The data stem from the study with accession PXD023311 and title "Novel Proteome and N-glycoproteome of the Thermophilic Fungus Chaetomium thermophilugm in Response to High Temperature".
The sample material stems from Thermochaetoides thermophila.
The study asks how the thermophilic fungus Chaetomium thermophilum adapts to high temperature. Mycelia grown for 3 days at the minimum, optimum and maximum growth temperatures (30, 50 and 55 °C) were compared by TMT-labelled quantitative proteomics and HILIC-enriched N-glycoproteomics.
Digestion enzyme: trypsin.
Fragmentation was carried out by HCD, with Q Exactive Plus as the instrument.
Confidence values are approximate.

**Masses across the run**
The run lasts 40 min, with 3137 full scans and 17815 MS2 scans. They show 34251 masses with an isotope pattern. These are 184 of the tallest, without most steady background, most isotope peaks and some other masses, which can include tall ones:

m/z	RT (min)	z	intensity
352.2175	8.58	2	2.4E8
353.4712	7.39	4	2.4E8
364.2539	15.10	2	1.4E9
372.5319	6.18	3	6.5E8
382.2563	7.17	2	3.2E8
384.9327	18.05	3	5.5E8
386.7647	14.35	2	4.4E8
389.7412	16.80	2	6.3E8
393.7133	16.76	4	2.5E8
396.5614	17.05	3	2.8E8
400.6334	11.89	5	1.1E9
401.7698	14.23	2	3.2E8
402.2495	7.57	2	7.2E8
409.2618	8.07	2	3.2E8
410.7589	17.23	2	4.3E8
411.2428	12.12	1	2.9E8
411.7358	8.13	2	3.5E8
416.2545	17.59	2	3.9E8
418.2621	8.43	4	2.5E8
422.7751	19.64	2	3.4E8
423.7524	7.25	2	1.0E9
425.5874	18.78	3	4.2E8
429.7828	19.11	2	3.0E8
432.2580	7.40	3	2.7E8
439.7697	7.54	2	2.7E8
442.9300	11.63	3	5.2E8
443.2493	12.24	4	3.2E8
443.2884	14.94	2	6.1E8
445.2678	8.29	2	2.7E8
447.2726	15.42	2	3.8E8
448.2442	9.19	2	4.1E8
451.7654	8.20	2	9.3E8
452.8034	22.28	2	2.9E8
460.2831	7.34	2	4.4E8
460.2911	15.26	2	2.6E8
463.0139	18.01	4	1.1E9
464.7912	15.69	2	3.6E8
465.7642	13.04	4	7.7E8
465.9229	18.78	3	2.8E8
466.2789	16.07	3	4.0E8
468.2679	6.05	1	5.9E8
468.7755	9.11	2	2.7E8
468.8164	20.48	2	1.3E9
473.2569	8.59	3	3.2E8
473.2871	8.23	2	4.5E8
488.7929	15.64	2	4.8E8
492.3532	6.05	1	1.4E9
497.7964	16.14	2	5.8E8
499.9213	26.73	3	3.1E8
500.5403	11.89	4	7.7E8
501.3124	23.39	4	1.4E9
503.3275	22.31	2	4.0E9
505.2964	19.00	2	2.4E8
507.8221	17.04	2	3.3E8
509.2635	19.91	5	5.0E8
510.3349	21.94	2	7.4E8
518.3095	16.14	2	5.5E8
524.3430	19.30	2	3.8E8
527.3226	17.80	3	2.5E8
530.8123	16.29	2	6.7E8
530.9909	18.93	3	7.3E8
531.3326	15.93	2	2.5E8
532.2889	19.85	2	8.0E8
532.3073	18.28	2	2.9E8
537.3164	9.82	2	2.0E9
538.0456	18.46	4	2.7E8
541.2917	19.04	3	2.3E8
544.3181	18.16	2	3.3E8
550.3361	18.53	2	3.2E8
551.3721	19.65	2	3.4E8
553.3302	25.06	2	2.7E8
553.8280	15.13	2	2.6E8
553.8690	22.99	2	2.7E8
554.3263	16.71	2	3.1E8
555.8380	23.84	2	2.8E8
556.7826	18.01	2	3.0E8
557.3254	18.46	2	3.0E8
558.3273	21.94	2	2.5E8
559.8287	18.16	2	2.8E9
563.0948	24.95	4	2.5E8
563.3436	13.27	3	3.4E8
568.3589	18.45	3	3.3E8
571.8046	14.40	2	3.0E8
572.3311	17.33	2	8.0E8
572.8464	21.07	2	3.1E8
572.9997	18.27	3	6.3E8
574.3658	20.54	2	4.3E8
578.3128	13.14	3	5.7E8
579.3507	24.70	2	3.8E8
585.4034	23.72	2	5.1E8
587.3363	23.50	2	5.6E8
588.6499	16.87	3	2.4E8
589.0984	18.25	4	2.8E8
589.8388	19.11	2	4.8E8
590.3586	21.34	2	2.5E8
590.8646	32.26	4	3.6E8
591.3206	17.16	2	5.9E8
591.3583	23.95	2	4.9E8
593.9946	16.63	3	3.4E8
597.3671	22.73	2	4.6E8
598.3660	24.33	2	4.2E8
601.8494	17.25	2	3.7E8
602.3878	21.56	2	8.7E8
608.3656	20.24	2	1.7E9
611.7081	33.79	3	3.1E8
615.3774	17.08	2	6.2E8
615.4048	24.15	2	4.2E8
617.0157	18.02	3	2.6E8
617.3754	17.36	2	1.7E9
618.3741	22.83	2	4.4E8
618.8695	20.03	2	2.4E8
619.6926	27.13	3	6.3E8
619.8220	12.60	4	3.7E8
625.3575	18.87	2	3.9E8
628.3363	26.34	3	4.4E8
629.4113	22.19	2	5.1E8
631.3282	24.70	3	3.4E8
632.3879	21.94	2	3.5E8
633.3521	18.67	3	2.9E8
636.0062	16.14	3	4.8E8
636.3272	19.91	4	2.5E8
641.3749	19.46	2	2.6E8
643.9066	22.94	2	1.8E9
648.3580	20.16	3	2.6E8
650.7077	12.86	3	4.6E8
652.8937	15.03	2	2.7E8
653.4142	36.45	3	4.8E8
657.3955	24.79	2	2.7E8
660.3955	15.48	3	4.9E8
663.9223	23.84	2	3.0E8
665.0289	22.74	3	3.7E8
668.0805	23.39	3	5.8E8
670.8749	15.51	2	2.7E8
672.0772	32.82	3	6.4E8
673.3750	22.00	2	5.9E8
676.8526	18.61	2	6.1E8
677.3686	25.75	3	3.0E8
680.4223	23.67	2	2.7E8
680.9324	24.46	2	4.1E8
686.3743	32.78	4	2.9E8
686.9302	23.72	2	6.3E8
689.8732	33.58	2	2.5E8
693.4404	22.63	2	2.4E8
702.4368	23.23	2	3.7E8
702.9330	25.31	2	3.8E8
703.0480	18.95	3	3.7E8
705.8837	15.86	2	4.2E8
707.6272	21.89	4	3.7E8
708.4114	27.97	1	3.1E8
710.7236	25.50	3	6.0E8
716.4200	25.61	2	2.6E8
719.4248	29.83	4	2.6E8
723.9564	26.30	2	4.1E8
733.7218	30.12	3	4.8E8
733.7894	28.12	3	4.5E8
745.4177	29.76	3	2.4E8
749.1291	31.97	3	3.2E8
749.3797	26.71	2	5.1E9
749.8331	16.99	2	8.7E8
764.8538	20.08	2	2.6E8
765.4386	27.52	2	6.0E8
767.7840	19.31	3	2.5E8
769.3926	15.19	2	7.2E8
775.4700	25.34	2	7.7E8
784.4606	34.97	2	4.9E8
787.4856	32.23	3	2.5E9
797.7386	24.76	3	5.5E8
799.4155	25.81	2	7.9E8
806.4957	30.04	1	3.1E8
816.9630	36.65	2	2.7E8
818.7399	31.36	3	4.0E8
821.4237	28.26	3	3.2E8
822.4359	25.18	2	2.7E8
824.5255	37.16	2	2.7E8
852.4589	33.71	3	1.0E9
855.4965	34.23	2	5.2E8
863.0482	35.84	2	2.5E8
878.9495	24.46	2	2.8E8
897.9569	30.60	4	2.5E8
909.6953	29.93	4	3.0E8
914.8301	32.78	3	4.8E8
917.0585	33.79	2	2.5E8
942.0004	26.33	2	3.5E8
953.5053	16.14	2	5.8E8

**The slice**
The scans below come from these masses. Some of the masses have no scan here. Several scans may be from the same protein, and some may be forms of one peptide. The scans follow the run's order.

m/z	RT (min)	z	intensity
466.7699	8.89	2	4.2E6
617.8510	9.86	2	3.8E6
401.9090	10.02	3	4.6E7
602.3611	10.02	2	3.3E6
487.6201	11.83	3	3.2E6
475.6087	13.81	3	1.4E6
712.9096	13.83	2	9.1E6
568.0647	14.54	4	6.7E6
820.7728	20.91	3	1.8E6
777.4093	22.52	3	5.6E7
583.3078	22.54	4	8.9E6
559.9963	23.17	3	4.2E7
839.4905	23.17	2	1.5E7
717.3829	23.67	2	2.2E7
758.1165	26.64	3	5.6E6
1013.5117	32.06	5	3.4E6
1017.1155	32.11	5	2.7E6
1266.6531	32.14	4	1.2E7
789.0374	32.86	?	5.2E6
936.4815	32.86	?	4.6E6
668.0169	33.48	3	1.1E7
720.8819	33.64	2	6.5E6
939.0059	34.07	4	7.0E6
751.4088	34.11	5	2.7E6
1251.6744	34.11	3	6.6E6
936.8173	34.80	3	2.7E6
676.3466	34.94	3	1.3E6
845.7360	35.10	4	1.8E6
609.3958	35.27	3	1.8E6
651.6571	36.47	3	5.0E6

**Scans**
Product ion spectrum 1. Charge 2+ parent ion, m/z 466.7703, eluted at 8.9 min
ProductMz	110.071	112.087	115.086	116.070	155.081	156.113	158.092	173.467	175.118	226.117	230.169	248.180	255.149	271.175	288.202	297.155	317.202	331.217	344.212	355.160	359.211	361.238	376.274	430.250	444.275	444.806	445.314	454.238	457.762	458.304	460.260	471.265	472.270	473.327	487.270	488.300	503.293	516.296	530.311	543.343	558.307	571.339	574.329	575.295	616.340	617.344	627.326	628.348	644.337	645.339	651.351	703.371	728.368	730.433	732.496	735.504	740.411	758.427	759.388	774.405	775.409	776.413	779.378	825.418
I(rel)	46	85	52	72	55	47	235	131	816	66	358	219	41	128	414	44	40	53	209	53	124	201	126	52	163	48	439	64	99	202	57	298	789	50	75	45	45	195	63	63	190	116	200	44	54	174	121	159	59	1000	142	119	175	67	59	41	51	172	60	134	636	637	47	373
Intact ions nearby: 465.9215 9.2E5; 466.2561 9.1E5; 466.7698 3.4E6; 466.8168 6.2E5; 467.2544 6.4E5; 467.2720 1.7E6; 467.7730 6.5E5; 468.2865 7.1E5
What each peak is: y1 +R at 175.12, y2 +L at 288.20, y5 +GAS at 503.29, y6 +A at 574.33, b1 +[+229.1629]-E at 359.21, b2 +A at 430.25, b3 +G at 487.27, b4 +A at 558.31, b5 +S at 645.34, b6 +L at 758.43, y1-NH3 at 158.09, y2-NH3 at 271.18, b5-H2O at 627.33, b6-H2O at 740.41, a1 at 331.22, a4 at 530.31, a5 at 617.34, parent-H2O^2 at 457.76, imm(R-NH3) at 112.09, tag ion at 230.17
Match: [+229.1629]-EAGASLR - favoured
Further peaks fit a co-eluting peptide: [+229.1629]-NQVPGAEPAQR (3+, m/z 465.92): y4 at 471.27, b2 at 472.27, b3 at 571.34, y7 at 728.37, y8 at 825.42

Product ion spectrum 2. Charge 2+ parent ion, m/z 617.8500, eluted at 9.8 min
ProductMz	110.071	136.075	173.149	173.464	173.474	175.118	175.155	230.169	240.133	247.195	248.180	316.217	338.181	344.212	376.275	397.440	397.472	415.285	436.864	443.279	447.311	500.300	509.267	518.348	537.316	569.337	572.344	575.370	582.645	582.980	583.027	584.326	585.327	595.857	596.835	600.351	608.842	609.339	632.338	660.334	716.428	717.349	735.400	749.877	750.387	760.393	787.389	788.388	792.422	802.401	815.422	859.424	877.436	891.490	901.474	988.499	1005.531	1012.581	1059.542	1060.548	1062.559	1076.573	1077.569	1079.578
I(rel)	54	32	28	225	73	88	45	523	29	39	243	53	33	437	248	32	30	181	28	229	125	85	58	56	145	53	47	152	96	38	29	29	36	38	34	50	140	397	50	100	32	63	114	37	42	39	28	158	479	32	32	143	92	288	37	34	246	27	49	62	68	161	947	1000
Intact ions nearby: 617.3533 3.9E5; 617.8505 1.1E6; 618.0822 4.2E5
What each peak is: y1 +K[+229.1629] at 376.28, y2 +A at 447.31, y3 +A at 518.35, y4 +G at 575.37, y5 +C[+57.0215] at 735.40, y6 +G at 792.42, y7 +V at 891.49, b1 +[+229.1629]-N at 344.21, b2 +V at 443.28, b3 +G at 500.30, b4 +C[+57.0215] at 660.33, b5 +G at 717.35, b6 +A at 788.39, b7 +A at 859.42, a1 at 316.22, a2 at 415.29, a4 at 632.34, a6 at 760.39, parent-H2O^2 at 608.84, parent-NH3^2 at 609.34, tag ion at 230.17
Match: [+229.1629]-NVGC[+57.0215]GAAK[+229.1629] - secure

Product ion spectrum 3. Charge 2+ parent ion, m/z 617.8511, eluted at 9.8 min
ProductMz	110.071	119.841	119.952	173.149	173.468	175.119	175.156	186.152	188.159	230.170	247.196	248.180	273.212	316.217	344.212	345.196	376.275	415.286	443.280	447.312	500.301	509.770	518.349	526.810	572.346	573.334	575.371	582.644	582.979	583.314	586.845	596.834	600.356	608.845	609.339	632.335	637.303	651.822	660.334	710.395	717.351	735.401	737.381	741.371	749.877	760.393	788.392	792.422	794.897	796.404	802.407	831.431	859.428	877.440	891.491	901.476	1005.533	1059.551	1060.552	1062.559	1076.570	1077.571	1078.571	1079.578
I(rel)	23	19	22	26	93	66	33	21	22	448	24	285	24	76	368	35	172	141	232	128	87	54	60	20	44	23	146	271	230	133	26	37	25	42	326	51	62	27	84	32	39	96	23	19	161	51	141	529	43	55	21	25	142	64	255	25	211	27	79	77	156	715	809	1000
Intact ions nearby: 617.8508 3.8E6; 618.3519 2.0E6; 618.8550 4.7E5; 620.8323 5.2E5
Same precursor as scan 2 and at about the same time. Shared peaks include scan 2's b7, y1, y2, y3, y4, y5, y6 and y7.
What each peak is: y1 +K[+229.1629] at 376.28, y2 +A at 447.31, y3 +A at 518.35, y4 +G at 575.37, y5 +C[+57.0215] at 735.40, y6 +G at 792.42, y7 +V at 891.49, b1 +[+229.1629]-N at 344.21, b2 +V at 443.28, b3 +G at 500.30, b4 +C[+57.0215] at 660.33, b5 +G at 717.35, b6 +A at 788.39, b7 +A at 859.43, a1 at 316.22, a2 at 415.29, a4 at 632.34, a6 at 760.39, a7 at 831.43, parent-H2O^2 at 608.85, parent-NH3^2 at 609.34, tag ion at 230.17
Match: [+229.1629]-NVGC[+57.0215]GAAK[+229.1629] - secure

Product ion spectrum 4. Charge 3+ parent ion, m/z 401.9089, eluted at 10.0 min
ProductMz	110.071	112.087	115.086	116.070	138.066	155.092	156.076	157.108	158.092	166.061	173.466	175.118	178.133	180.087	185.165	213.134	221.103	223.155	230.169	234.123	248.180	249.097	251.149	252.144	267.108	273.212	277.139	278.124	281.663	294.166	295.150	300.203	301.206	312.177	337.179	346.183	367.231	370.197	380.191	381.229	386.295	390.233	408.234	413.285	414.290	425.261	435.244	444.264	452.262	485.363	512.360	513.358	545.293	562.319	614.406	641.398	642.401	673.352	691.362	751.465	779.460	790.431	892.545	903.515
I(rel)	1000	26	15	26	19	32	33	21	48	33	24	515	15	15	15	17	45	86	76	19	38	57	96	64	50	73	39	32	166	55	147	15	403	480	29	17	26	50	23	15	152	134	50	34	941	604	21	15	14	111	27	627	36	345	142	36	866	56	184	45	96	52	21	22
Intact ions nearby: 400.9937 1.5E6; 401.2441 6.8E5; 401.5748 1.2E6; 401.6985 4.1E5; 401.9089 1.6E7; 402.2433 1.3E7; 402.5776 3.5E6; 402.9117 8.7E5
What each peak is: y1 +R at 175.12, y2 +H at 312.18, y3 +I at 425.26, y3^2 at 213.13, y4 +H at 562.32, y4^2 at 281.66, y5 +E at 691.36, y5^2 at 346.18, y6 +V at 790.43, y7 +L at 903.52, y7^2 at 452.26, b1 +[+229.1629]-A at 301.21, b2 +L at 414.29, b3 +V at 513.36, b4 +E at 642.40, b5 +H at 779.46, b5^2 at 390.23, b6 +I at 892.55, y1-H2O at 157.11, y1-NH3 at 158.09, y2-H2O at 294.17, y2-NH3 at 295.15, y3-NH3 at 408.23, y4-NH3 at 545.29, y5-H2O at 673.35, y5-H2O^2 at 337.18, b5-H2O^2 at 381.23, a1 at 273.21, a2 at 386.30, a3 at 485.36, a4 at 614.41, a5 at 751.47, int. HI-CO at 223.16, int. EH-H2O at 249.10, int. HI at 251.15, int. EH at 267.11, int. EHI at 380.19, imm(H) at 110.07, imm(R-NH3) at 112.09, tag ion at 230.17
Match: [+229.1629]-ALVEHIHR - secure

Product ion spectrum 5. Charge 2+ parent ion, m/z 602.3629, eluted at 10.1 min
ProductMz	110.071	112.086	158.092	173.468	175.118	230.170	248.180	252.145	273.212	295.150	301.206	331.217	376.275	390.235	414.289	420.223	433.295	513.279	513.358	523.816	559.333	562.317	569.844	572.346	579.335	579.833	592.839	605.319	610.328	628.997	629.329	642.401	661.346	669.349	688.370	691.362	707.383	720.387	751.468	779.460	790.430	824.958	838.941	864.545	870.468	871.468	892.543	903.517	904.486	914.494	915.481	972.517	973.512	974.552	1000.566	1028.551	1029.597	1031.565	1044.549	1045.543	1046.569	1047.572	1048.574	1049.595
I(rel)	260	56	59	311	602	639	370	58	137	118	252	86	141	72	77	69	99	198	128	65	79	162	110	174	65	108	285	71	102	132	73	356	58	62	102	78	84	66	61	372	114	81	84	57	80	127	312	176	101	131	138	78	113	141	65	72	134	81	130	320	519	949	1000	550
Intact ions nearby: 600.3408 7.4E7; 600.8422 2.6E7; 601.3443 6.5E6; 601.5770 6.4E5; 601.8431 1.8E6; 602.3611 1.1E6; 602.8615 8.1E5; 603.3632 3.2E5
Same neutral mass as scan 4, at another charge and at about the same time. The peaks in common include that scan's b5, b5^2, b6, y1, y4, y5, y6 and y7.
What each peak is: y1 +R at 175.12, y4 +HIH at 562.32, y5 +E at 691.36, y6 +V at 790.43, y7 +L at 903.52, b1 +[+229.1629]-A at 301.21, b2 +L at 414.29, b3 +V at 513.36, b4 +E at 642.40, b5 +H at 779.46, b5^2 at 390.24, b6 +I at 892.54, b7 +H at 1029.60, y1-NH3 at 158.09, y2-NH3 at 295.15, a1 at 273.21, a5 at 751.47, a6 at 864.55, imm(H) at 110.07, imm(R-NH3) at 112.09, tag ion at 230.17
Match: [+229.1629]-ALVEHIHR - secure

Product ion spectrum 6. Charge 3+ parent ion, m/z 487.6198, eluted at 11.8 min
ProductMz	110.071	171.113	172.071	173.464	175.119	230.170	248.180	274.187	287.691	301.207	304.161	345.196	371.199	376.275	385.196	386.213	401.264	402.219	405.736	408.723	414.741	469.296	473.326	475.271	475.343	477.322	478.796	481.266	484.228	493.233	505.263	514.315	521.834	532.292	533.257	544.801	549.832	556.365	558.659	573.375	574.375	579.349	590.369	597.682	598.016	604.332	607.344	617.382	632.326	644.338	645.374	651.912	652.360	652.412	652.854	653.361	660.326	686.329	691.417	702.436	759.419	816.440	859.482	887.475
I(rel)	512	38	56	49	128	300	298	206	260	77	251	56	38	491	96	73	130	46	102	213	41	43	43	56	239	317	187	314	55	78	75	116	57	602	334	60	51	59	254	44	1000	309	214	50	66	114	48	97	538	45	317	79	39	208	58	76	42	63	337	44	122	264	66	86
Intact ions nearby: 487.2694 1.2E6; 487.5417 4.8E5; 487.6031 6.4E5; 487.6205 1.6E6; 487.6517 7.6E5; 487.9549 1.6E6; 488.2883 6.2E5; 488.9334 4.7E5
What each peak is: y1 +K[+229.1629] at 376.28, y2 +T at 477.32, y3 +P at 574.38, y3^2 at 287.69, y5 +GA at 702.44, b1 +[+229.1629]-A at 301.21, b3 +SS at 475.27, b4 +G at 532.29, b5 +I at 645.37, b6 +N at 759.42, b7 +G at 816.44, b8 +A at 887.48, y3-H2O at 556.37, a5 at 617.38, a8 at 859.48, tag ion at 230.17
Match: [+229.1629]-ASSGINGAPTK[+229.1629] - secure
Further peaks fit a co-eluting peptide: [+229.1629]-DGMVHTDVK[+229.1629] (3+, m/z 487.27): b2 at 402.22, y2 at 475.34, b3 at 533.26, y3 at 590.37, b4 at 632.33, y4 at 691.42

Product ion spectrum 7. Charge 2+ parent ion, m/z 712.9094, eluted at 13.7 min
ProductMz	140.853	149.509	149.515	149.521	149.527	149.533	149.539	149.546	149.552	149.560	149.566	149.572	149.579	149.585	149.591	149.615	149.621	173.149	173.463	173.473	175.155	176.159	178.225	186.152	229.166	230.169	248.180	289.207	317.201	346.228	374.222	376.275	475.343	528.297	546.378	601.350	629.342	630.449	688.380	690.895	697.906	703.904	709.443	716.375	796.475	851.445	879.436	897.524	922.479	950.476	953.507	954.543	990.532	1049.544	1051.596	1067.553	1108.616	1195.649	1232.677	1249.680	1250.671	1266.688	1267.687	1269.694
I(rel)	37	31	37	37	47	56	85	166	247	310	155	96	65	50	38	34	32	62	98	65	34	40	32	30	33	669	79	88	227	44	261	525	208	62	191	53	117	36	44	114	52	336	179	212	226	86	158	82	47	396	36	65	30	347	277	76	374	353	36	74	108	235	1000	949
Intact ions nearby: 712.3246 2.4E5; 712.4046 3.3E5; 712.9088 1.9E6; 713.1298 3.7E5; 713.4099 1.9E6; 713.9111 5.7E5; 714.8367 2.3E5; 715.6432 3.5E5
What each peak is: y1 +K[+229.1629] at 376.28, y2 +V at 475.34, y3 +A at 546.38, y4 +Y at 709.44, y5 +S at 796.48, y6 +T at 897.52, y7 +G at 954.54, y8 +P at 1051.60, y9 +G at 1108.62, b1 +[+229.1629]-S at 317.20, b2 +G at 374.22, b4 +PG at 528.30, b5 +T at 629.34, b6 +S at 716.38, b7 +Y at 879.44, b8 +A at 950.48, b9 +V at 1049.54, a1 at 289.21, a2 at 346.23, a5 at 601.35, a6 at 688.38, a7 at 851.45, a8 at 922.48, parent-H2O^2 at 703.90, tag ion at 230.17
Match: [+229.1629]-SGPGTSYAVK[+229.1629] - secure

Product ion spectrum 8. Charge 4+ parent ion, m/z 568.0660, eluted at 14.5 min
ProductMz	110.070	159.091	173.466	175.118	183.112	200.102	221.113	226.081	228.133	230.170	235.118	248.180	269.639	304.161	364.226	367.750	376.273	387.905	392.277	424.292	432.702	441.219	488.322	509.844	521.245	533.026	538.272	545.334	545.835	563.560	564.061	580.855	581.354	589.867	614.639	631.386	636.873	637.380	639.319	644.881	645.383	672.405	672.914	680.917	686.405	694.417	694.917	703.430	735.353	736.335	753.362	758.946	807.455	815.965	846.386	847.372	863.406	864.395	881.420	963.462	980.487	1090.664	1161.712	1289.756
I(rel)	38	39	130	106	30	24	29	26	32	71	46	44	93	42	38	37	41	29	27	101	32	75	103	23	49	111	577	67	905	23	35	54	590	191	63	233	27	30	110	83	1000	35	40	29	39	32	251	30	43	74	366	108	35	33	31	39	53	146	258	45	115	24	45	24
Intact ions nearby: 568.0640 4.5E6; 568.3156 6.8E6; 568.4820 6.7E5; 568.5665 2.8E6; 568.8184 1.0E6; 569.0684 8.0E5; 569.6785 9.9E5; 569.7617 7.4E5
What each peak is: y1 +R at 175.12, y2 +E at 304.16, y3 +H at 441.22, y3^2 at 221.11, y4 +P at 538.27, y4^2 at 269.64, y5 +T at 639.32, y6 +N at 753.36, y7 +Q at 881.42, y8 +V at 980.49, b2^2 +[+229.1629]-K[+229.1629]F at 367.75, b3^2 +L at 424.29, b4^2 +Q at 488.32, b5 +D at 1090.66, b5^2 at 545.84, b6^2 +A at 581.35, b7 +Q at 1289.76, b7^2 at 645.38, b8^2 +V at 694.92, b9^2 +Q at 758.95, b10^2 +N at 815.97, y4-NH3 at 521.25, y6-H2O at 735.35, y6-NH3 at 736.34, y7-H2O at 863.41, y7-NH3 at 864.40, y7-NH3^2 at 432.70, y8-NH3 at 963.46, b7-NH3^2 at 636.87, b8-NH3^2 at 686.41, b10-NH3^2 at 807.46, parent-H2O^4 at 563.56, int. AQ at 200.10, int. QV at 228.13, int. PH at 235.12, imm(H) at 110.07, tag ion at 230.17, b7-NH3^2 isotope at 637.38
Match: [+229.1629]-K[+229.1629]FLQDAQVQNTPHER - secure

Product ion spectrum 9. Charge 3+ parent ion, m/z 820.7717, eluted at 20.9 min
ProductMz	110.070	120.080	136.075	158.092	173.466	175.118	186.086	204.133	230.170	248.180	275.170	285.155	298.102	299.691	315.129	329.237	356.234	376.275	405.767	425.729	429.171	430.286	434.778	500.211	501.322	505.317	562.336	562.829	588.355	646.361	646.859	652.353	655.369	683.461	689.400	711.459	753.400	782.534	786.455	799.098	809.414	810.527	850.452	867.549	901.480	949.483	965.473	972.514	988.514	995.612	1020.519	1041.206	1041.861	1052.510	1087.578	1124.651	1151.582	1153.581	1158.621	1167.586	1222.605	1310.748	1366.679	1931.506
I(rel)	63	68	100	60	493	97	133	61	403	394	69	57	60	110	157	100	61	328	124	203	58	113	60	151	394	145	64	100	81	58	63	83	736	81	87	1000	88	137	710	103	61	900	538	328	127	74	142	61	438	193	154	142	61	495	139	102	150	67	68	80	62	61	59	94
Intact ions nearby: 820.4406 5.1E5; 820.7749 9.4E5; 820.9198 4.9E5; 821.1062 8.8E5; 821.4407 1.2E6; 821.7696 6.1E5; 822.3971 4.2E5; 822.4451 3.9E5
What each peak is: y1 +K[+229.1629] at 376.28, y2 +E at 505.32, y3 +M[+15.9949] at 652.35, y4 +T at 753.40, y5 +P at 850.45, y5^2 at 425.73, y6 +D at 965.47, y7 +S at 1052.51, y8 +V at 1151.58, y9 +A at 1222.61, b1 +[+229.1629]-V at 329.24, b2 +T at 430.29, b3 +A at 501.32, b5 +PL at 711.46, b6 +V at 810.53, b7 +G at 867.55, b8 +Q at 995.61, b9 +E at 1124.65, y3-CH4SO at 588.36, y4-CH4SO at 689.40, y5-CH4SO at 786.46, y6-CH4SO at 901.48, y7-CH4SO at 988.51, y8-CH4SO at 1087.58, y9-CH4SO at 1158.62, a5 at 683.46, a6 at 782.53, int. GQ-CO at 158.09, int. GQ at 186.09, int. VGQ at 285.16, int. GQE at 315.13, int. GQEN at 429.17, tag ion at 230.17
Match: [+229.1629]-VTAPLVGQENAVSDPTM[+15.9949]EK[+229.1629] - secure

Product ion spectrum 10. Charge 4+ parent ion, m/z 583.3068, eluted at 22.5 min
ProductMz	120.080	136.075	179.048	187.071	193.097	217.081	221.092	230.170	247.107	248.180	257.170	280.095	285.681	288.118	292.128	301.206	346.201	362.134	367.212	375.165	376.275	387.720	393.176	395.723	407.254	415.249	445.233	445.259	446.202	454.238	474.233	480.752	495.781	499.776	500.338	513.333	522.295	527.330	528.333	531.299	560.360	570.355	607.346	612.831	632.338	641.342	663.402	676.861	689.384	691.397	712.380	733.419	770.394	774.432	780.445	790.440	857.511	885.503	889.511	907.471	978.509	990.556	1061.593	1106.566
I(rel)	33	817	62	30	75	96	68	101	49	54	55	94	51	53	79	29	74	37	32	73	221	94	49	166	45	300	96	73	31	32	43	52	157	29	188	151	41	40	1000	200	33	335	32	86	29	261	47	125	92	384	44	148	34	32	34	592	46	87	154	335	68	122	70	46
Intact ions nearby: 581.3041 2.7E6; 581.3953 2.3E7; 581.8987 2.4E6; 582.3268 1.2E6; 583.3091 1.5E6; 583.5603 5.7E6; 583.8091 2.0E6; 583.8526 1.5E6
What each peak is: y1 +K[+229.1629] at 376.28, y2 +H at 513.33, y2^2 at 257.17, y3 +G at 570.36, y3^2 at 285.68, y4 +Y at 733.42, y4^2 at 367.21, y5 +G at 790.44, y5^2 at 395.72, y6 +V at 889.51, y6^2 at 445.26, y7 +T at 990.56, y7^2 at 495.78, y8 +A at 1061.59, y8^2 at 531.30, y9^2 +Y at 612.83, y10^2 +G at 641.34, y11^2 +A at 676.86, y12^2 +A at 712.38, b1 +[+229.1629]-A at 301.21, b2 +N at 415.25, b3 +I at 528.33, b4 +Y at 691.40, b6 +TD at 907.47, b7 +A at 978.51, b9 +AG at 1106.57, y8-H2O^2 at 522.30, y10-H2O^2 at 632.34, b5-H2O at 774.43, a3 at 500.34, a4 at 663.40, int. DA at 187.07, int. GY-CO at 193.10, int. TD at 217.08, int. GY at 221.09, int. TDA at 288.12, int. AGY at 292.13, int. GYAT at 393.18, imm(Y) at 136.08, tag ion at 230.17
Match: [+229.1629]-ANIYTDAAGYATVGYGHK[+229.1629] - secure

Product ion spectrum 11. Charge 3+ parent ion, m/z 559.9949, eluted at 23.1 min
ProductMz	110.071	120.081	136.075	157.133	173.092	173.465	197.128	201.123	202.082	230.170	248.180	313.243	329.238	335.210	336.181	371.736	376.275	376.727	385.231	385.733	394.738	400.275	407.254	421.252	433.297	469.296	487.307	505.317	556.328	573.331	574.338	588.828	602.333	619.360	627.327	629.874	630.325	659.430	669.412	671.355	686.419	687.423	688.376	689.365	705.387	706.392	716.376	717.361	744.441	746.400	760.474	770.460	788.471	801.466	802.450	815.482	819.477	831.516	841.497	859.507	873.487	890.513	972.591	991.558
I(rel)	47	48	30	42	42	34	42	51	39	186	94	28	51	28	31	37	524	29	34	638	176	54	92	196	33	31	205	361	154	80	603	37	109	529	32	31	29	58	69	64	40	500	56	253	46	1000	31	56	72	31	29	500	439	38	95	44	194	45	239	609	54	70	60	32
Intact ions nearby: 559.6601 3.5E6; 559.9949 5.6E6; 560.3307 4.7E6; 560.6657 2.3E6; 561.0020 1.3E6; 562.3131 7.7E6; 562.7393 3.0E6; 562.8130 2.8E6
What each peak is: y1 +K[+229.1629] at 376.28, y2 +E at 505.32, y3 +N at 619.36, y4 +S at 706.39, y5 +L at 819.48, y6 +A at 890.51, y7 +T at 991.56, b1 +[+229.1629]-V at 329.24, b2 +A at 400.28, b3 +S at 487.31, b4 +S at 574.34, b5 +L at 687.42, b6 +T at 788.47, b7 +A at 859.51, b8 +L at 972.59, y3-NH3 at 602.33, y4-H2O at 688.38, y4-NH3 at 689.37, y5-H2O at 801.47, y5-NH3 at 802.45, y6-NH3 at 873.49, b3-H2O at 469.30, b4-H2O at 556.33, b5-H2O at 669.41, b6-H2O at 770.46, b7-H2O at 841.50, a5 at 659.43, a6 at 760.47, a7 at 831.52, int. TA at 173.09, int. SL at 201.12, int. SN at 202.08, tag ion at 230.17
Match: [+229.1629]-VASSLTALSNEK[+229.1629] - secure

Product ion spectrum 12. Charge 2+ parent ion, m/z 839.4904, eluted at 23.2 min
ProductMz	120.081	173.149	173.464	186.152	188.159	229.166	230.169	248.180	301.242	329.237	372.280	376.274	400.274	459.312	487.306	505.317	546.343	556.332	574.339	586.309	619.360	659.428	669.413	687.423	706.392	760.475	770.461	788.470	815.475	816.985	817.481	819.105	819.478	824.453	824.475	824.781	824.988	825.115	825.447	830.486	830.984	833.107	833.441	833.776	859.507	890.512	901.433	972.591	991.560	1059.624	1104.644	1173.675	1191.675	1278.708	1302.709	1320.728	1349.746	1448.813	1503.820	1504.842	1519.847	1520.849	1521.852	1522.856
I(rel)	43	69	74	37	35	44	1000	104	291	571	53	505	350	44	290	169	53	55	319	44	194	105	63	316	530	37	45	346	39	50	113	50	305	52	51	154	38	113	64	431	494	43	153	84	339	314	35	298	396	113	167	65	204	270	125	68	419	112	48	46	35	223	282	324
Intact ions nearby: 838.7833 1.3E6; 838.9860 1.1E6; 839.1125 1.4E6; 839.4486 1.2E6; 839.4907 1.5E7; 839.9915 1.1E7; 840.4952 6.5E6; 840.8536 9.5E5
The same neutral mass as scan 11, at another charge and at about the same time. Recurring here: scan 11's b8, y1, y2, y3, y4, y5, y6 and y7.
What each peak is: y1 +K[+229.1629] at 376.27, y2 +E at 505.32, y3 +N at 619.36, y4 +S at 706.39, y5 +L at 819.48, y6 +A at 890.51, y7 +T at 991.56, y8 +L at 1104.64, y9 +S at 1191.68, y10 +S at 1278.71, y11 +A at 1349.75, b1 +[+229.1629]-V at 329.24, b2 +A at 400.27, b3 +S at 487.31, b4 +S at 574.34, b5 +L at 687.42, b6 +T at 788.47, b7 +A at 859.51, b8 +L at 972.59, b9 +S at 1059.62, b10 +N at 1173.68, b11 +E at 1302.71, b4-H2O at 556.33, b5-H2O at 669.41, b6-H2O at 770.46, a1 at 301.24, a2 at 372.28, a3 at 459.31, a4 at 546.34, a5 at 659.43, a6 at 760.48, parent-H2O^2 at 830.49, parent-NH3^2 at 830.98, tag ion at 230.17
Match: [+229.1629]-VASSLTALSNEK[+229.1629] - secure

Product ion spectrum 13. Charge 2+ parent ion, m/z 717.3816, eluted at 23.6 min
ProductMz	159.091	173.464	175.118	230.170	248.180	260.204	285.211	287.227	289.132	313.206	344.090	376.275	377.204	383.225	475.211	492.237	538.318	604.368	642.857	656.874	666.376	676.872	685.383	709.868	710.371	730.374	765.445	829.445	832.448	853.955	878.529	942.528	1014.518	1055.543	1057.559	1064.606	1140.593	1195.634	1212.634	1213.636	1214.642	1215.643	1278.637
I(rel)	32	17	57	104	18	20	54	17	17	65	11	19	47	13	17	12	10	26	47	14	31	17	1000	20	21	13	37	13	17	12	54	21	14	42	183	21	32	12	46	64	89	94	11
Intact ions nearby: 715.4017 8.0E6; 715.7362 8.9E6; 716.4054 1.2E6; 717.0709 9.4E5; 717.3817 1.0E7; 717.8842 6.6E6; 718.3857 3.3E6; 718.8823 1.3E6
What each peak is: y1 +R at 175.12, y3 +WM at 492.24, y6 +QVL at 832.45, y8 +PQ at 1057.56, b1 +[+229.1629]-M[+15.9949] at 377.20, b4 +PQQ at 730.37, b5 +V at 829.45, b6 +L at 942.53, y2-NH3 at 289.13, y3-NH3 at 475.21, b3-CH4SO at 538.32, b4-CH4SO at 666.38, b5-CH4SO at 765.45, b6-CH4SO at 878.53, b7-CH4SO at 1064.61, parent-CH4SO^2 at 685.38, imm(W) at 159.09, tag ion at 230.17
Match: [+229.1629]-M[+15.9949]PQQVLWMR - secure

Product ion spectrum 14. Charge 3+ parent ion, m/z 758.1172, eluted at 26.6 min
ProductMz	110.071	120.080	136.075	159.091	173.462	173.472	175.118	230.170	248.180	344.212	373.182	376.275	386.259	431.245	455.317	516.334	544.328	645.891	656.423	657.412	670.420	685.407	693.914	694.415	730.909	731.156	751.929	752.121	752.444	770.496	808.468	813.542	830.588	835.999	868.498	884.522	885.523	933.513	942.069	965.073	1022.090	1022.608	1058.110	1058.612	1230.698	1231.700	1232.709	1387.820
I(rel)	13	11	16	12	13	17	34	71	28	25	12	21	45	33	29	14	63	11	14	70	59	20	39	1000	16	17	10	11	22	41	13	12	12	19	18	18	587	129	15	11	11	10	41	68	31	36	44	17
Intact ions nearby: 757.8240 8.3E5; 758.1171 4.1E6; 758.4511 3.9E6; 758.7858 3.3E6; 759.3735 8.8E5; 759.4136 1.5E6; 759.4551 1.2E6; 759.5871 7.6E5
What each peak is: y1 +R at 175.12, y8 at 933.51, y9^2 +K[+229.1629] at 645.89, y10 +P at 1387.82, y10^2 at 694.42, y11^2 +D at 751.93, y12^2 +L at 808.47, y15^2 +SLI at 965.07, b1 +[+229.1629]-N at 344.21, b2 +S at 431.25, b3 +L at 544.33, b4 +I at 657.41, b5 +L at 770.50, b6 +D at 885.52, b8^2 +PK[+229.1629] at 670.42, b11^2 +PSF at 836.00, b13^2 +VL at 942.07, y3-NH3 at 373.18, y10-H2O^2 at 685.41, b6-NH3 at 868.50, a3 at 516.33, parent-H2O^3 at 752.12, parent-NH3^3 at 752.44, int. PK[+229.1629] at 455.32, imm(F) at 120.08, tag ion at 230.17
Match: [+229.1629]-NSLILDPK[+229.1629]PSFVLSQR - secure

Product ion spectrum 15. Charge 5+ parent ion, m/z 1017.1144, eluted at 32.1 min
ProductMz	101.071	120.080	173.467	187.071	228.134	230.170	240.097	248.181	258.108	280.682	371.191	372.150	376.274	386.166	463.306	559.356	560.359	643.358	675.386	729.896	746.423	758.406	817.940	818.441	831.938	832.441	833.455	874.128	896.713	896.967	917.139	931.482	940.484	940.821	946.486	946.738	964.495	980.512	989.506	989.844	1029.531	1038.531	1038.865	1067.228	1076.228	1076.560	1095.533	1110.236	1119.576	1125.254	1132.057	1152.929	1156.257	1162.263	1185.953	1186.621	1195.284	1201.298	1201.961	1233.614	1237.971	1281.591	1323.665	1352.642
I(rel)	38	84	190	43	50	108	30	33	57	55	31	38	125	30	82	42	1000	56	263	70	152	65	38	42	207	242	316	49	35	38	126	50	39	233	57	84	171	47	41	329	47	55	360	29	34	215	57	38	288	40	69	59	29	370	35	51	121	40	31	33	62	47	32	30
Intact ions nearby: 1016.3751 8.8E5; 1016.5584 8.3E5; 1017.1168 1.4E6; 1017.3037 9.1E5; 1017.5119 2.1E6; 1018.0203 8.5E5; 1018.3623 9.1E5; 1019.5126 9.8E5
What each peak is: y1 +K[+229.1629] at 376.27, y2 +S at 463.31, y3 +P at 560.36, y3^2 at 280.68, y4 +D at 675.39, y5 +A at 746.42, y6 +S at 833.46, y7 +M at 964.50, b4 at 643.36, b9^2 at 729.90, b10^2 +G at 758.41, b11^2 +F at 831.94, b17^2 at 1132.06, b18^3 +K[+229.1629] at 874.13, b19^3 +E at 917.14, b20^3 +A at 940.82, b21^3 +F at 989.84, b22^3 +F at 1038.87, b23^3 +L at 1076.56, b24^3 +E at 1119.58, b25^3 +Q at 1162.26, b26^3 +V at 1195.28, b27^3 +Q at 1237.97, b30^3 +AGE at 1323.67, y7-H2O at 946.49, int. EG at 187.07, int. QV at 228.13, int. EQ-H2O at 240.10, int. EQ at 258.11, int. LEQ at 371.19, int. QAGE at 386.17, imm(Q) at 101.07, imm(F) at 120.08, tag ion at 230.17, b11^2 isotope at 832.44
Match: [+229.1629]-QAVDEAK[+229.1629]EEGFPTSAEDK[+229.1629]EAFFLEQVQAGEM[+15.9949]MSADPSK[+229.1629] as its M+2 isotope - probable; or [+229.1629]-QAVDEAK[+229.1629]EEGFPTSAEDK[+229.1629]EAFFLEQVQAGEMM[+15.9949]SADPSK[+229.1629] as its M+2 isotope - outside chance
These differ only in where the modification sits.

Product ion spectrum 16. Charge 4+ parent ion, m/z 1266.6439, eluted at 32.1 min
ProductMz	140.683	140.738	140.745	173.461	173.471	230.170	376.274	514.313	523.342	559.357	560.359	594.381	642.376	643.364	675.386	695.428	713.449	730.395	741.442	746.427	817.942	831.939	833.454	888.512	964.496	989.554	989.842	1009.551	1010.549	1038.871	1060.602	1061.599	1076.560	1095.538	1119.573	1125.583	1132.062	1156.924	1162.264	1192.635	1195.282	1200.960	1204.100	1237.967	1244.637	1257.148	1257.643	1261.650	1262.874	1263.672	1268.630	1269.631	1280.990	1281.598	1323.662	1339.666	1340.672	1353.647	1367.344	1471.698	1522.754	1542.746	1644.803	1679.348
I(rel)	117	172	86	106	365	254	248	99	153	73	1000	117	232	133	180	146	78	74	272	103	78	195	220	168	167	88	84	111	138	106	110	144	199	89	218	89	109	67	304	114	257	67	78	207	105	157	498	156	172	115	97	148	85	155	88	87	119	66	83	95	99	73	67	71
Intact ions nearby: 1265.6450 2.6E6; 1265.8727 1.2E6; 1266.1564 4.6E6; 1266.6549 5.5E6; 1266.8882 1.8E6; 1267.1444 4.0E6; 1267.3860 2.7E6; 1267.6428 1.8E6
What each peak is: y1 +K[+229.1629] at 376.27, y3 +PS at 560.36, y4 +D at 675.39, y5 +A at 746.43, y6 +S at 833.45, y7 +M at 964.50, y8 +M at 1095.54, y10 +GE at 1281.60, b4 at 643.36, b11^2 at 831.94, b17^2 at 1132.06, b21^3 at 989.84, b22^3 +F at 1038.87, b23^3 +L at 1076.56, b24^3 +E at 1119.57, b25^3 +Q at 1162.26, b26^3 +V at 1195.28, b27^3 +Q at 1237.97, b28^3 +A at 1261.65, b30^3 +GE at 1323.66, b31^3 +M at 1367.34, tag ion at 230.17
Match: [+229.1629]-QAVDEAK[+229.1629]EEGFPTSAEDK[+229.1629]EAFFLEQVQAGEMMSADPSK[+229.1629] - probable
Further peaks fit a co-eluting peptide: [+229.1629]-GLNQVFTAMAGSDANETAFK[+229.1629] (2+, m/z 1265.65): b3 at 514.31, y2 at 523.34, y3 at 594.38, b4 at 642.38, y4 at 695.43, b5 at 741.44, b6 at 888.51, b7 at 989.55, y7 at 1009.55, b8 at 1060.60, y10 at 1268.63, y11 at 1339.67

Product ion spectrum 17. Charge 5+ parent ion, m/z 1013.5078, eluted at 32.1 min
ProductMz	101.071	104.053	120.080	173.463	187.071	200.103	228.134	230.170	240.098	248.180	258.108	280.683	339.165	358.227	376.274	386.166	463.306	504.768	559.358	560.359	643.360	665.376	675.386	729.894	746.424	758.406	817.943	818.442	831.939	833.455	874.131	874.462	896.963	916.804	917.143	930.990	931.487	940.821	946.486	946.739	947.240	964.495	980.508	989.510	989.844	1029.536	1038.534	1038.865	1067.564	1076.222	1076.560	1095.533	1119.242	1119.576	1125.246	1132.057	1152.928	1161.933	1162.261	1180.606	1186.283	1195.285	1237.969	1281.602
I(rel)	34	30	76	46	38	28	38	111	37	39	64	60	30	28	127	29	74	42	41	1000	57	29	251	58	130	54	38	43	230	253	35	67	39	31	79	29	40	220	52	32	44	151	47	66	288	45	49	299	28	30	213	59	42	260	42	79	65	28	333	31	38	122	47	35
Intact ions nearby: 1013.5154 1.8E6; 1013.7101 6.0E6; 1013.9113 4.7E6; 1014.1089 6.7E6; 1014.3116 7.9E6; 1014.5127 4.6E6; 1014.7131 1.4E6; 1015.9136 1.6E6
Same neutral mass as scan 16, at another charge and at about the same time. Shared peaks include that scan's y1, y3, y4, y5, y6, y7, y8 and y10.
What each peak is: y1 +K[+229.1629] at 376.27, y2 +S at 463.31, y3 +P at 560.36, y3^2 at 280.68, y4 +D at 675.39, y5 +A at 746.42, y6 +S at 833.46, y7 +M at 964.50, y8 +M at 1095.53, y10 +GE at 1281.60, b1 +[+229.1629]-Q at 358.23, b4 +AVD at 643.36, b8^2 at 665.38, b9^2 +E at 729.89, b10^2 +G at 758.41, b11^2 +F at 831.94, b13^2 +PT at 930.99, b17^2 at 1132.06, b18^3 +K[+229.1629] at 874.13, b19^3 +E at 917.14, b20^3 +A at 940.82, b21^3 +F at 989.84, b22^3 +F at 1038.87, b23^3 +L at 1076.56, b24^3 +E at 1119.58, b25^3 +Q at 1162.26, b26^3 +V at 1195.29, b27^3 +Q at 1237.97, y7-H2O at 946.49, int. EG at 187.07, int. QA at 200.10, int. QV at 228.13, int. EQ-H2O at 240.10, int. EQ at 258.11, int. QAGE at 386.17, imm(Q) at 101.07, imm(M) at 104.05, imm(F) at 120.08, tag ion at 230.17, b18^3 isotope at 874.46, b13^2 isotope at 931.49
Match: [+229.1629]-QAVDEAK[+229.1629]EEGFPTSAEDK[+229.1629]EAFFLEQVQAGEMMSADPSK[+229.1629] - secure

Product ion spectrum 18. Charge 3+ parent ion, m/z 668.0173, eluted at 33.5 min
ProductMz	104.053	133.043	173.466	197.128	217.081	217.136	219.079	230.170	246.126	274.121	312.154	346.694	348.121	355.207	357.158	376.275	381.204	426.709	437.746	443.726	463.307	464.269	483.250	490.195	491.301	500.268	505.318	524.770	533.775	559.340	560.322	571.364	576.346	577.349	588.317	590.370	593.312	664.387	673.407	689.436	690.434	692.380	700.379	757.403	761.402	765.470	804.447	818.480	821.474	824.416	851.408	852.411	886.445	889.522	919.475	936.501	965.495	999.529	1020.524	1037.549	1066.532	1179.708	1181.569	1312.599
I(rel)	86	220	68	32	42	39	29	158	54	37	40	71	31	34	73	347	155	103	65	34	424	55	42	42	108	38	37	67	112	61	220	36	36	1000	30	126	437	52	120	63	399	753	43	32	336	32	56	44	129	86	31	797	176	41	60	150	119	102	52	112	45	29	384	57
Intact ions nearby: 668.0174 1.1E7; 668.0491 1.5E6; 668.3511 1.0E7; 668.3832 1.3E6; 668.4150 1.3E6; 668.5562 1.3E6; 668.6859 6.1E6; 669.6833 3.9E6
What each peak is: y1 +K[+229.1629] at 376.28, y2 +S at 463.31, y3 +N at 577.35, y4 +L at 690.43, y5 +M at 821.47, y6 +N[+0.9840] at 936.50, y7 +T at 1037.55, b2 +[+229.1629]-SF at 464.27, b3 +E at 593.31, b4 +V at 692.38, b5 +C[+57.0215] at 852.41, b6 +I at 965.50, b8 +TN[+0.9840] at 1181.57, b9 +M at 1312.60, y3-H2O at 559.34, y3-NH3 at 560.32, y4-NH3 at 673.41, y5-NH3 at 804.45, y6-NH3 at 919.48, y7-NH3 at 1020.52, a4 at 664.39, a5 at 824.42, int. TN[+0.9840] at 217.08, int. C[+57.0215]I-CO at 246.13, int. C[+57.0215]I at 274.12, int. TN[+0.9840]M at 348.12, int. C[+57.0215]ITN[+0.9840] at 490.20, imm(M) at 104.05, imm(C(cam)) at 133.04, tag ion at 230.17
Match: [+229.1629]-SFEVC[+57.0215]ITN[+0.9840]MLNSK[+229.1629] - secure

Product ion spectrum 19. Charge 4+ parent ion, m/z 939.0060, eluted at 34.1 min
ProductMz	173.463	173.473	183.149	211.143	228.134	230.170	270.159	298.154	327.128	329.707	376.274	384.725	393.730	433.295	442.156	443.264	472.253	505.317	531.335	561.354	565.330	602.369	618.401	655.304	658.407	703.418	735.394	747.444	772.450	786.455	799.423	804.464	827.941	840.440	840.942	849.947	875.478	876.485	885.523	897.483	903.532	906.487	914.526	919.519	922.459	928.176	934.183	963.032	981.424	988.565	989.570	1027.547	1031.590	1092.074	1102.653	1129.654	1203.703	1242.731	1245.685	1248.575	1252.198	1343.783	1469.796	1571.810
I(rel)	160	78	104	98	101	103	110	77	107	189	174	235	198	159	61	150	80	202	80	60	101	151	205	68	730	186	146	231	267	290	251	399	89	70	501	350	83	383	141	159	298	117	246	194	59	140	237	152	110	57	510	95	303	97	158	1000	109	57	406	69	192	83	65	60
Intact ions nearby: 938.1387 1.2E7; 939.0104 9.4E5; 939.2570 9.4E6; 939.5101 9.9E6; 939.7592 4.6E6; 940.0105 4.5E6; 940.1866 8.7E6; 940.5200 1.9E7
What each peak is: y1 +K[+229.1629] at 376.27, y2 +G at 433.30, y3 +Q at 561.35, y4 +P at 658.41, y4^2 at 329.71, y5 +N at 772.45, y6 +F at 919.52, y8 +PI at 1129.65, y8^2 at 565.33, y9 +L at 1242.73, y10 +T at 1343.78, b3 +[+229.1629]-SLT at 531.34, b4 +A at 602.37, b5 +T at 703.42, b6 +T at 804.46, b7 +V at 903.53, b8 +Q at 1031.59, b10 +VD at 1245.69, b13 +PND at 1571.81, b6-H2O at 786.46, b7-H2O at 885.52, int. LP-CO at 183.15, int. LP at 211.14, int. VQ at 228.13, int. DPN at 327.13, int. DPND at 442.16, int. PIFN at 472.25, int. PNNTID at 655.30, tag ion at 230.17
Match: [+229.1629]-SLTATTVQVDPNDPNNTIDLATLPIFNPQGK[+229.1629] - secure

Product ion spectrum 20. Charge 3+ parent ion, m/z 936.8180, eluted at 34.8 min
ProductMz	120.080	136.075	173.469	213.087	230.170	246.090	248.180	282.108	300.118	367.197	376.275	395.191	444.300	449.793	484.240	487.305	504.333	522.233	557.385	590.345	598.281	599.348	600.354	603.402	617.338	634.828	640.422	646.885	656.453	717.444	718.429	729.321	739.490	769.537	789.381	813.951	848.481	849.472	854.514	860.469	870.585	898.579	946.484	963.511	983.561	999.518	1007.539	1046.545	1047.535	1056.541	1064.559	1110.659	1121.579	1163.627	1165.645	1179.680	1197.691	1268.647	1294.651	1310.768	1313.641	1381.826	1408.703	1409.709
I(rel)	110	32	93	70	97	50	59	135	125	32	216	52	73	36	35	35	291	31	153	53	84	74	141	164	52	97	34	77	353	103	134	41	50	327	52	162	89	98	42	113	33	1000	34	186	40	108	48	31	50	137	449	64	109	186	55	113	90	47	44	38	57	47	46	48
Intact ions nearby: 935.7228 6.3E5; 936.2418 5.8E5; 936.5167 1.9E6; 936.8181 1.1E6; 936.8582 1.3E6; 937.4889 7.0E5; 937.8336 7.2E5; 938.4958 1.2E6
What each peak is: y6 at 617.34, y8 +GD at 789.38, y8^2 at 395.19, y10 +PL at 999.52, y11 +G at 1056.54, y13 +EQ at 1313.64, b3 +[+229.1629]-QLE at 600.35, b5 +PY at 860.47, b6 +F at 1007.54, b7 +N at 1121.58, b8 +F at 1268.65, y14-H2O at 1408.70, y14-NH3 at 1409.71, imm(F) at 120.08, imm(Y) at 136.08, tag ion at 230.17
Match: [+229.1629]-QLEPYFNFLIEQGPLGDQSAGVR as its M+1 isotope - probable

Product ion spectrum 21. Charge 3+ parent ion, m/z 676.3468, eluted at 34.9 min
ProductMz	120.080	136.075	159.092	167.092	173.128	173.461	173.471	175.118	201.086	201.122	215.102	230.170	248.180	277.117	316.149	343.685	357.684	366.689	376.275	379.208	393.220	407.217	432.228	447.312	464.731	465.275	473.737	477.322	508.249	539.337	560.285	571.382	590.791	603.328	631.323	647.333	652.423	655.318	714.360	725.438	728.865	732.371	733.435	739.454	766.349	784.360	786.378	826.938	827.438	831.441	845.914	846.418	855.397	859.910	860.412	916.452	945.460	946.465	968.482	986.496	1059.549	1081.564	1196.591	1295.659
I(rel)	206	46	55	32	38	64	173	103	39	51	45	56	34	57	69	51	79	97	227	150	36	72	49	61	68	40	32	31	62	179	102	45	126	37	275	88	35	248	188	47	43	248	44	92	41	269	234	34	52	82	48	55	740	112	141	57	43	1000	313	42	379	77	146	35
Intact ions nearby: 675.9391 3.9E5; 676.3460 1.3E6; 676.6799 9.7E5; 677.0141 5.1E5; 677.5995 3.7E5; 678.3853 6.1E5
What each peak is: y1 +R at 175.12, y3 +GF at 379.21, y4 +E at 508.25, y5 +F at 655.32, y6 +E at 784.36, y7 +A at 855.40, y8 +I at 968.48, y9 +L at 1081.56, y10 +D at 1196.59, y11 +V at 1295.66, b2 +[+229.1629]-SN[+0.9840] at 432.23, b3 +Q at 560.29, b4 +A at 631.32, b5 +T at 732.37, b6 +V at 831.44, b7 +D at 946.47, b8 +L at 1059.55, y6-H2O at 766.35, b5-H2O at 714.36, a4 at 603.33, int. TV-CO at 173.13, int. AE at 201.09, int. TV at 201.12, int. VD at 215.10, int. EF at 277.12, int. TVD at 316.15, imm(F) at 120.08, tag ion at 230.17
Match: [+229.1629]-SN[+0.9840]QATVDLIAEFEGFR - probable

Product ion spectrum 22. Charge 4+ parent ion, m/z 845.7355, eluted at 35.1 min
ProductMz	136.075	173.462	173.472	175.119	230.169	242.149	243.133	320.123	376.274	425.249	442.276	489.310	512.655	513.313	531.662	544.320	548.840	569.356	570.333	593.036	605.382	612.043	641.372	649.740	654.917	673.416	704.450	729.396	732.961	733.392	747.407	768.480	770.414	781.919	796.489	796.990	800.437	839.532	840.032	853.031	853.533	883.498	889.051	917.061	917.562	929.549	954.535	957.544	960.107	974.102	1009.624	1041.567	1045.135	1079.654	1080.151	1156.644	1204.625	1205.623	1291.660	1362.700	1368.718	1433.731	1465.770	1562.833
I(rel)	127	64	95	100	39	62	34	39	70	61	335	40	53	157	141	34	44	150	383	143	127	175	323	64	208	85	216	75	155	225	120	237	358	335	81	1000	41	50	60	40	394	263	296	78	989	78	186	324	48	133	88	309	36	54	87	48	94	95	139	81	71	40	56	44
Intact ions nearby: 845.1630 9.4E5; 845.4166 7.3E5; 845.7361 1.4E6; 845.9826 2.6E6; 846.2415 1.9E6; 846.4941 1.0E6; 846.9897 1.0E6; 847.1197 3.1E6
What each peak is: y1 +R at 175.12, y4 +PAV at 442.28, y5 +A at 513.31, y6 +G at 570.33, y7 +A at 641.37, y8 +E at 770.41, y9 +L at 883.50, y10 +A at 954.54, y11 +S at 1041.57, y12 +Y at 1204.63, y13 +S at 1291.66, y14 +A at 1362.70, y15 +A at 1433.73, b6^2 at 548.84, b7^2 +I at 605.38, b8^2 +V at 654.92, b9^2 +V at 704.45, b10^2 +G at 732.96, b11^2 +A at 768.48, b12^2 +G at 796.99, b13^2 +L at 853.53, b14^2 +A at 889.05, b15^2 +G at 917.56, b16^2 +L at 974.10, b17^2 +A at 1009.62, b18^2 +A at 1045.14, y4-NH3 at 425.25, b6-NH3 at 1079.65, b19-NH3^2 at 1080.15, int. AGL at 242.15, int. LE at 243.13, imm(Y) at 136.08, tag ion at 230.17, y12 isotope at 1205.62
Match: [+229.1629]-SEK[+229.1629]PPVIVVGAGLAGLAASYSALEAGAPAVR - secure

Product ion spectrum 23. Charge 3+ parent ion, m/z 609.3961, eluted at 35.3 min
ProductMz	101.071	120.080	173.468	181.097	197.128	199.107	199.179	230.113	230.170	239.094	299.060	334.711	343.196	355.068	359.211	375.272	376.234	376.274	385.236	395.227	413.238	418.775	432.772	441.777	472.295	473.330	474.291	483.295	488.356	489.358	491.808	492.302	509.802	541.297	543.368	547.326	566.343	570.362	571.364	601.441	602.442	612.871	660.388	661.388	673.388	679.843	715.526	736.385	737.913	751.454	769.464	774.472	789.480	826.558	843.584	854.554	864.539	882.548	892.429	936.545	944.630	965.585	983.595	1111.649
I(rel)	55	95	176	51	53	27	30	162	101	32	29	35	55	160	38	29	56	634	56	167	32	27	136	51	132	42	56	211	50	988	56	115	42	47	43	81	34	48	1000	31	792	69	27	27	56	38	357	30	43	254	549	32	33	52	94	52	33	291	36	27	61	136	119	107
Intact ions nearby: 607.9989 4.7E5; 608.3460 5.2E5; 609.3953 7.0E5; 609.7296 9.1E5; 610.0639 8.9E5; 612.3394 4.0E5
What each peak is: y1 +K[+229.1629] at 376.27, y2 +I at 489.36, y3 +L at 602.44, y4 +L at 715.53, y5 +Q at 843.58, y6 +T at 944.63, b1 +[+229.1629]-E at 359.21, b2 +L at 472.30, b3 +V at 571.36, b5 +PT at 769.46, b6 +L at 882.55, b7 +T at 983.60, b8 +Q at 1111.65, y5-NH3 at 826.56, b5-H2O at 751.45, b6-H2O at 864.54, b7-H2O at 965.59, a3 at 543.37, a6 at 854.55, int. PT-H2O at 181.10, int. VP at 197.13, int. PT at 199.11, int. TQ at 230.11, int. LTQ at 343.20, int. PTLT at 413.24, int. PTLTQ at 541.30, imm(Q) at 101.07, tag ion at 230.17
Match: [+229.1629]-ELVPTLTQLLIK[+229.1629] - secure

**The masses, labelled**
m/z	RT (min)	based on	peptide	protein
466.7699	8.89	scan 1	[+229.1629]-EAGASLR (uncertain)	Ribosomal protein L19 (G0S9T3), if the peptide is right
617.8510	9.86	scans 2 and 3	[+229.1629]-NVGC[+57.0215]GAAK[+229.1629]	SH3b domain-containing protein (G0RZV2)
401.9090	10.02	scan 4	[+229.1629]-ALVEHIHR	Ribosomal protein L19 (G0S9T3)
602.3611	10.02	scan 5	[+229.1629]-ALVEHIHR	Ribosomal protein L19 (G0S9T3)
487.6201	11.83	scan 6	[+229.1629]-ASSGINGAPTK[+229.1629]	Fumarate reductase (G0SAV6)
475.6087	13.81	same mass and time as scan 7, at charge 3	[+229.1629]-SGPGTSYAVK[+229.1629]	SH3b domain-containing protein (G0RZV2)
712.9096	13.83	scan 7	[+229.1629]-SGPGTSYAVK[+229.1629]	SH3b domain-containing protein (G0RZV2)
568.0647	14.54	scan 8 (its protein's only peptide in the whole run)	[+229.1629]-K[+229.1629]FLQDAQVQNTPHER	Peroxisomal membrane protein PEX14 (G0RY02) (rests on one peptide)
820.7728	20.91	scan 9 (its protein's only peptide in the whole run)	[+229.1629]-VTAPLVGQENAVSDPTM[+15.9949]EK[+229.1629]	Ribosomal protein S15-like protein (G0RYF8) (rests on one peptide)
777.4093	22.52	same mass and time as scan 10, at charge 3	[+229.1629]-ANIYTDAAGYATVGYGHK[+229.1629]	SH3b domain-containing protein (G0RZV2)
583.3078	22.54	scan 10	[+229.1629]-ANIYTDAAGYATVGYGHK[+229.1629]	SH3b domain-containing protein (G0RZV2)
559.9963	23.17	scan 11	[+229.1629]-VASSLTALSNEK[+229.1629]	HCR1
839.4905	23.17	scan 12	[+229.1629]-VASSLTALSNEK[+229.1629]	HCR1
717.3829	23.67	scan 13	[+229.1629]-M[+15.9949]PQQVLWMR	Ribosomal protein L19 (G0S9T3)
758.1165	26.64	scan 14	[+229.1629]-NSLILDPK[+229.1629]PSFVLSQR	Ribosomal protein L19 (G0S9T3)
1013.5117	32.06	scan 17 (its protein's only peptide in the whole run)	[+229.1629]-QAVDEAK[+229.1629]EEGFPTSAEDK[+229.1629]EAFFLEQVQAGEMMSADPSK[+229.1629]	Mitochondrial import receptor subunit TOM20 (G0S6E4) (rests on one peptide)
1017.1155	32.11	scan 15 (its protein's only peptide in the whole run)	[+229.1629]-QAVDEAK[+229.1629]EEGFPTSAEDK[+229.1629]EAFFLEQVQAGEM[+15.9949]MSADPSK[+229.1629] as its M+2 isotope (site uncertain)	Mitochondrial import receptor subunit TOM20 (G0S6E4) (rests on one peptide)
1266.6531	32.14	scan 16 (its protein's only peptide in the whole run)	[+229.1629]-QAVDEAK[+229.1629]EEGFPTSAEDK[+229.1629]EAFFLEQVQAGEMMSADPSK[+229.1629]	Mitochondrial import receptor subunit TOM20 (G0S6E4) (rests on one peptide)
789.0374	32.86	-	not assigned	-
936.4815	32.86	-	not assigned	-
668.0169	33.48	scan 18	[+229.1629]-SFEVC[+57.0215]ITN[+0.9840]MLNSK[+229.1629]	SH3b domain-containing protein (G0RZV2)
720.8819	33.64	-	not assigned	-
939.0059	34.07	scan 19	[+229.1629]-SLTATTVQVDPNDPNNTIDLATLPIFNPQGK[+229.1629]	HCR1
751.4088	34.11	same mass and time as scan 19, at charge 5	[+229.1629]-SLTATTVQVDPNDPNNTIDLATLPIFNPQGK[+229.1629]	HCR1
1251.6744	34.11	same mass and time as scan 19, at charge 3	[+229.1629]-SLTATTVQVDPNDPNNTIDLATLPIFNPQGK[+229.1629]	HCR1
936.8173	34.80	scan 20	[+229.1629]-QLEPYFNFLIEQGPLGDQSAGVR as its M+1 isotope	Ribosomal protein L19 (G0S9T3)
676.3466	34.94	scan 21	[+229.1629]-SN[+0.9840]QATVDLIAEFEGFR	SH3b domain-containing protein (G0RZV2)
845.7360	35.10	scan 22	[+229.1629]-SEK[+229.1629]PPVIVVGAGLAGLAASYSALEAGAPAVR	Fumarate reductase (G0SAV6)
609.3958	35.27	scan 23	[+229.1629]-ELVPTLTQLLIK[+229.1629]	Ribosomal protein L19 (G0S9T3)
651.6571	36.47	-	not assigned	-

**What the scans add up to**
- Scans 2, 3, 7, 10, 18 and 21: 5 peptides of SH3b domain-containing protein (CTHT_0004310, G0RZV2, Chaetomium thermophilum). These scans cover residues 30-39, 104-137, 167-179 and 196-203 of its 263 residues.
- Scans 4, 5, 13, 14, 20 and 23: 5 peptides of Ribosomal protein L19 (CTHT_0047080, G0S9T3, Chaetomium thermophilum). These scans cover residues 532-547, 1232-1254, 1898-1909, 2795-2803 and 2843-2850 of its 2898 residues. Scan 1 may belong here too.
- Scans 6 and 22: 2 peptides of Fumarate reductase (CTHT_0047930, G0SAV6, Chaetomium thermophilum). These scans cover residues 45-75 and 90-100 of its 541 residues.
- Scans 11, 12 and 19: 2 peptides of Eukaryotic translation initiation factor 3 subunit J (HCR1, G0S3T4, Chaetomium thermophilum). These scans cover residues 142-172 and 218-229 of its 279 residues.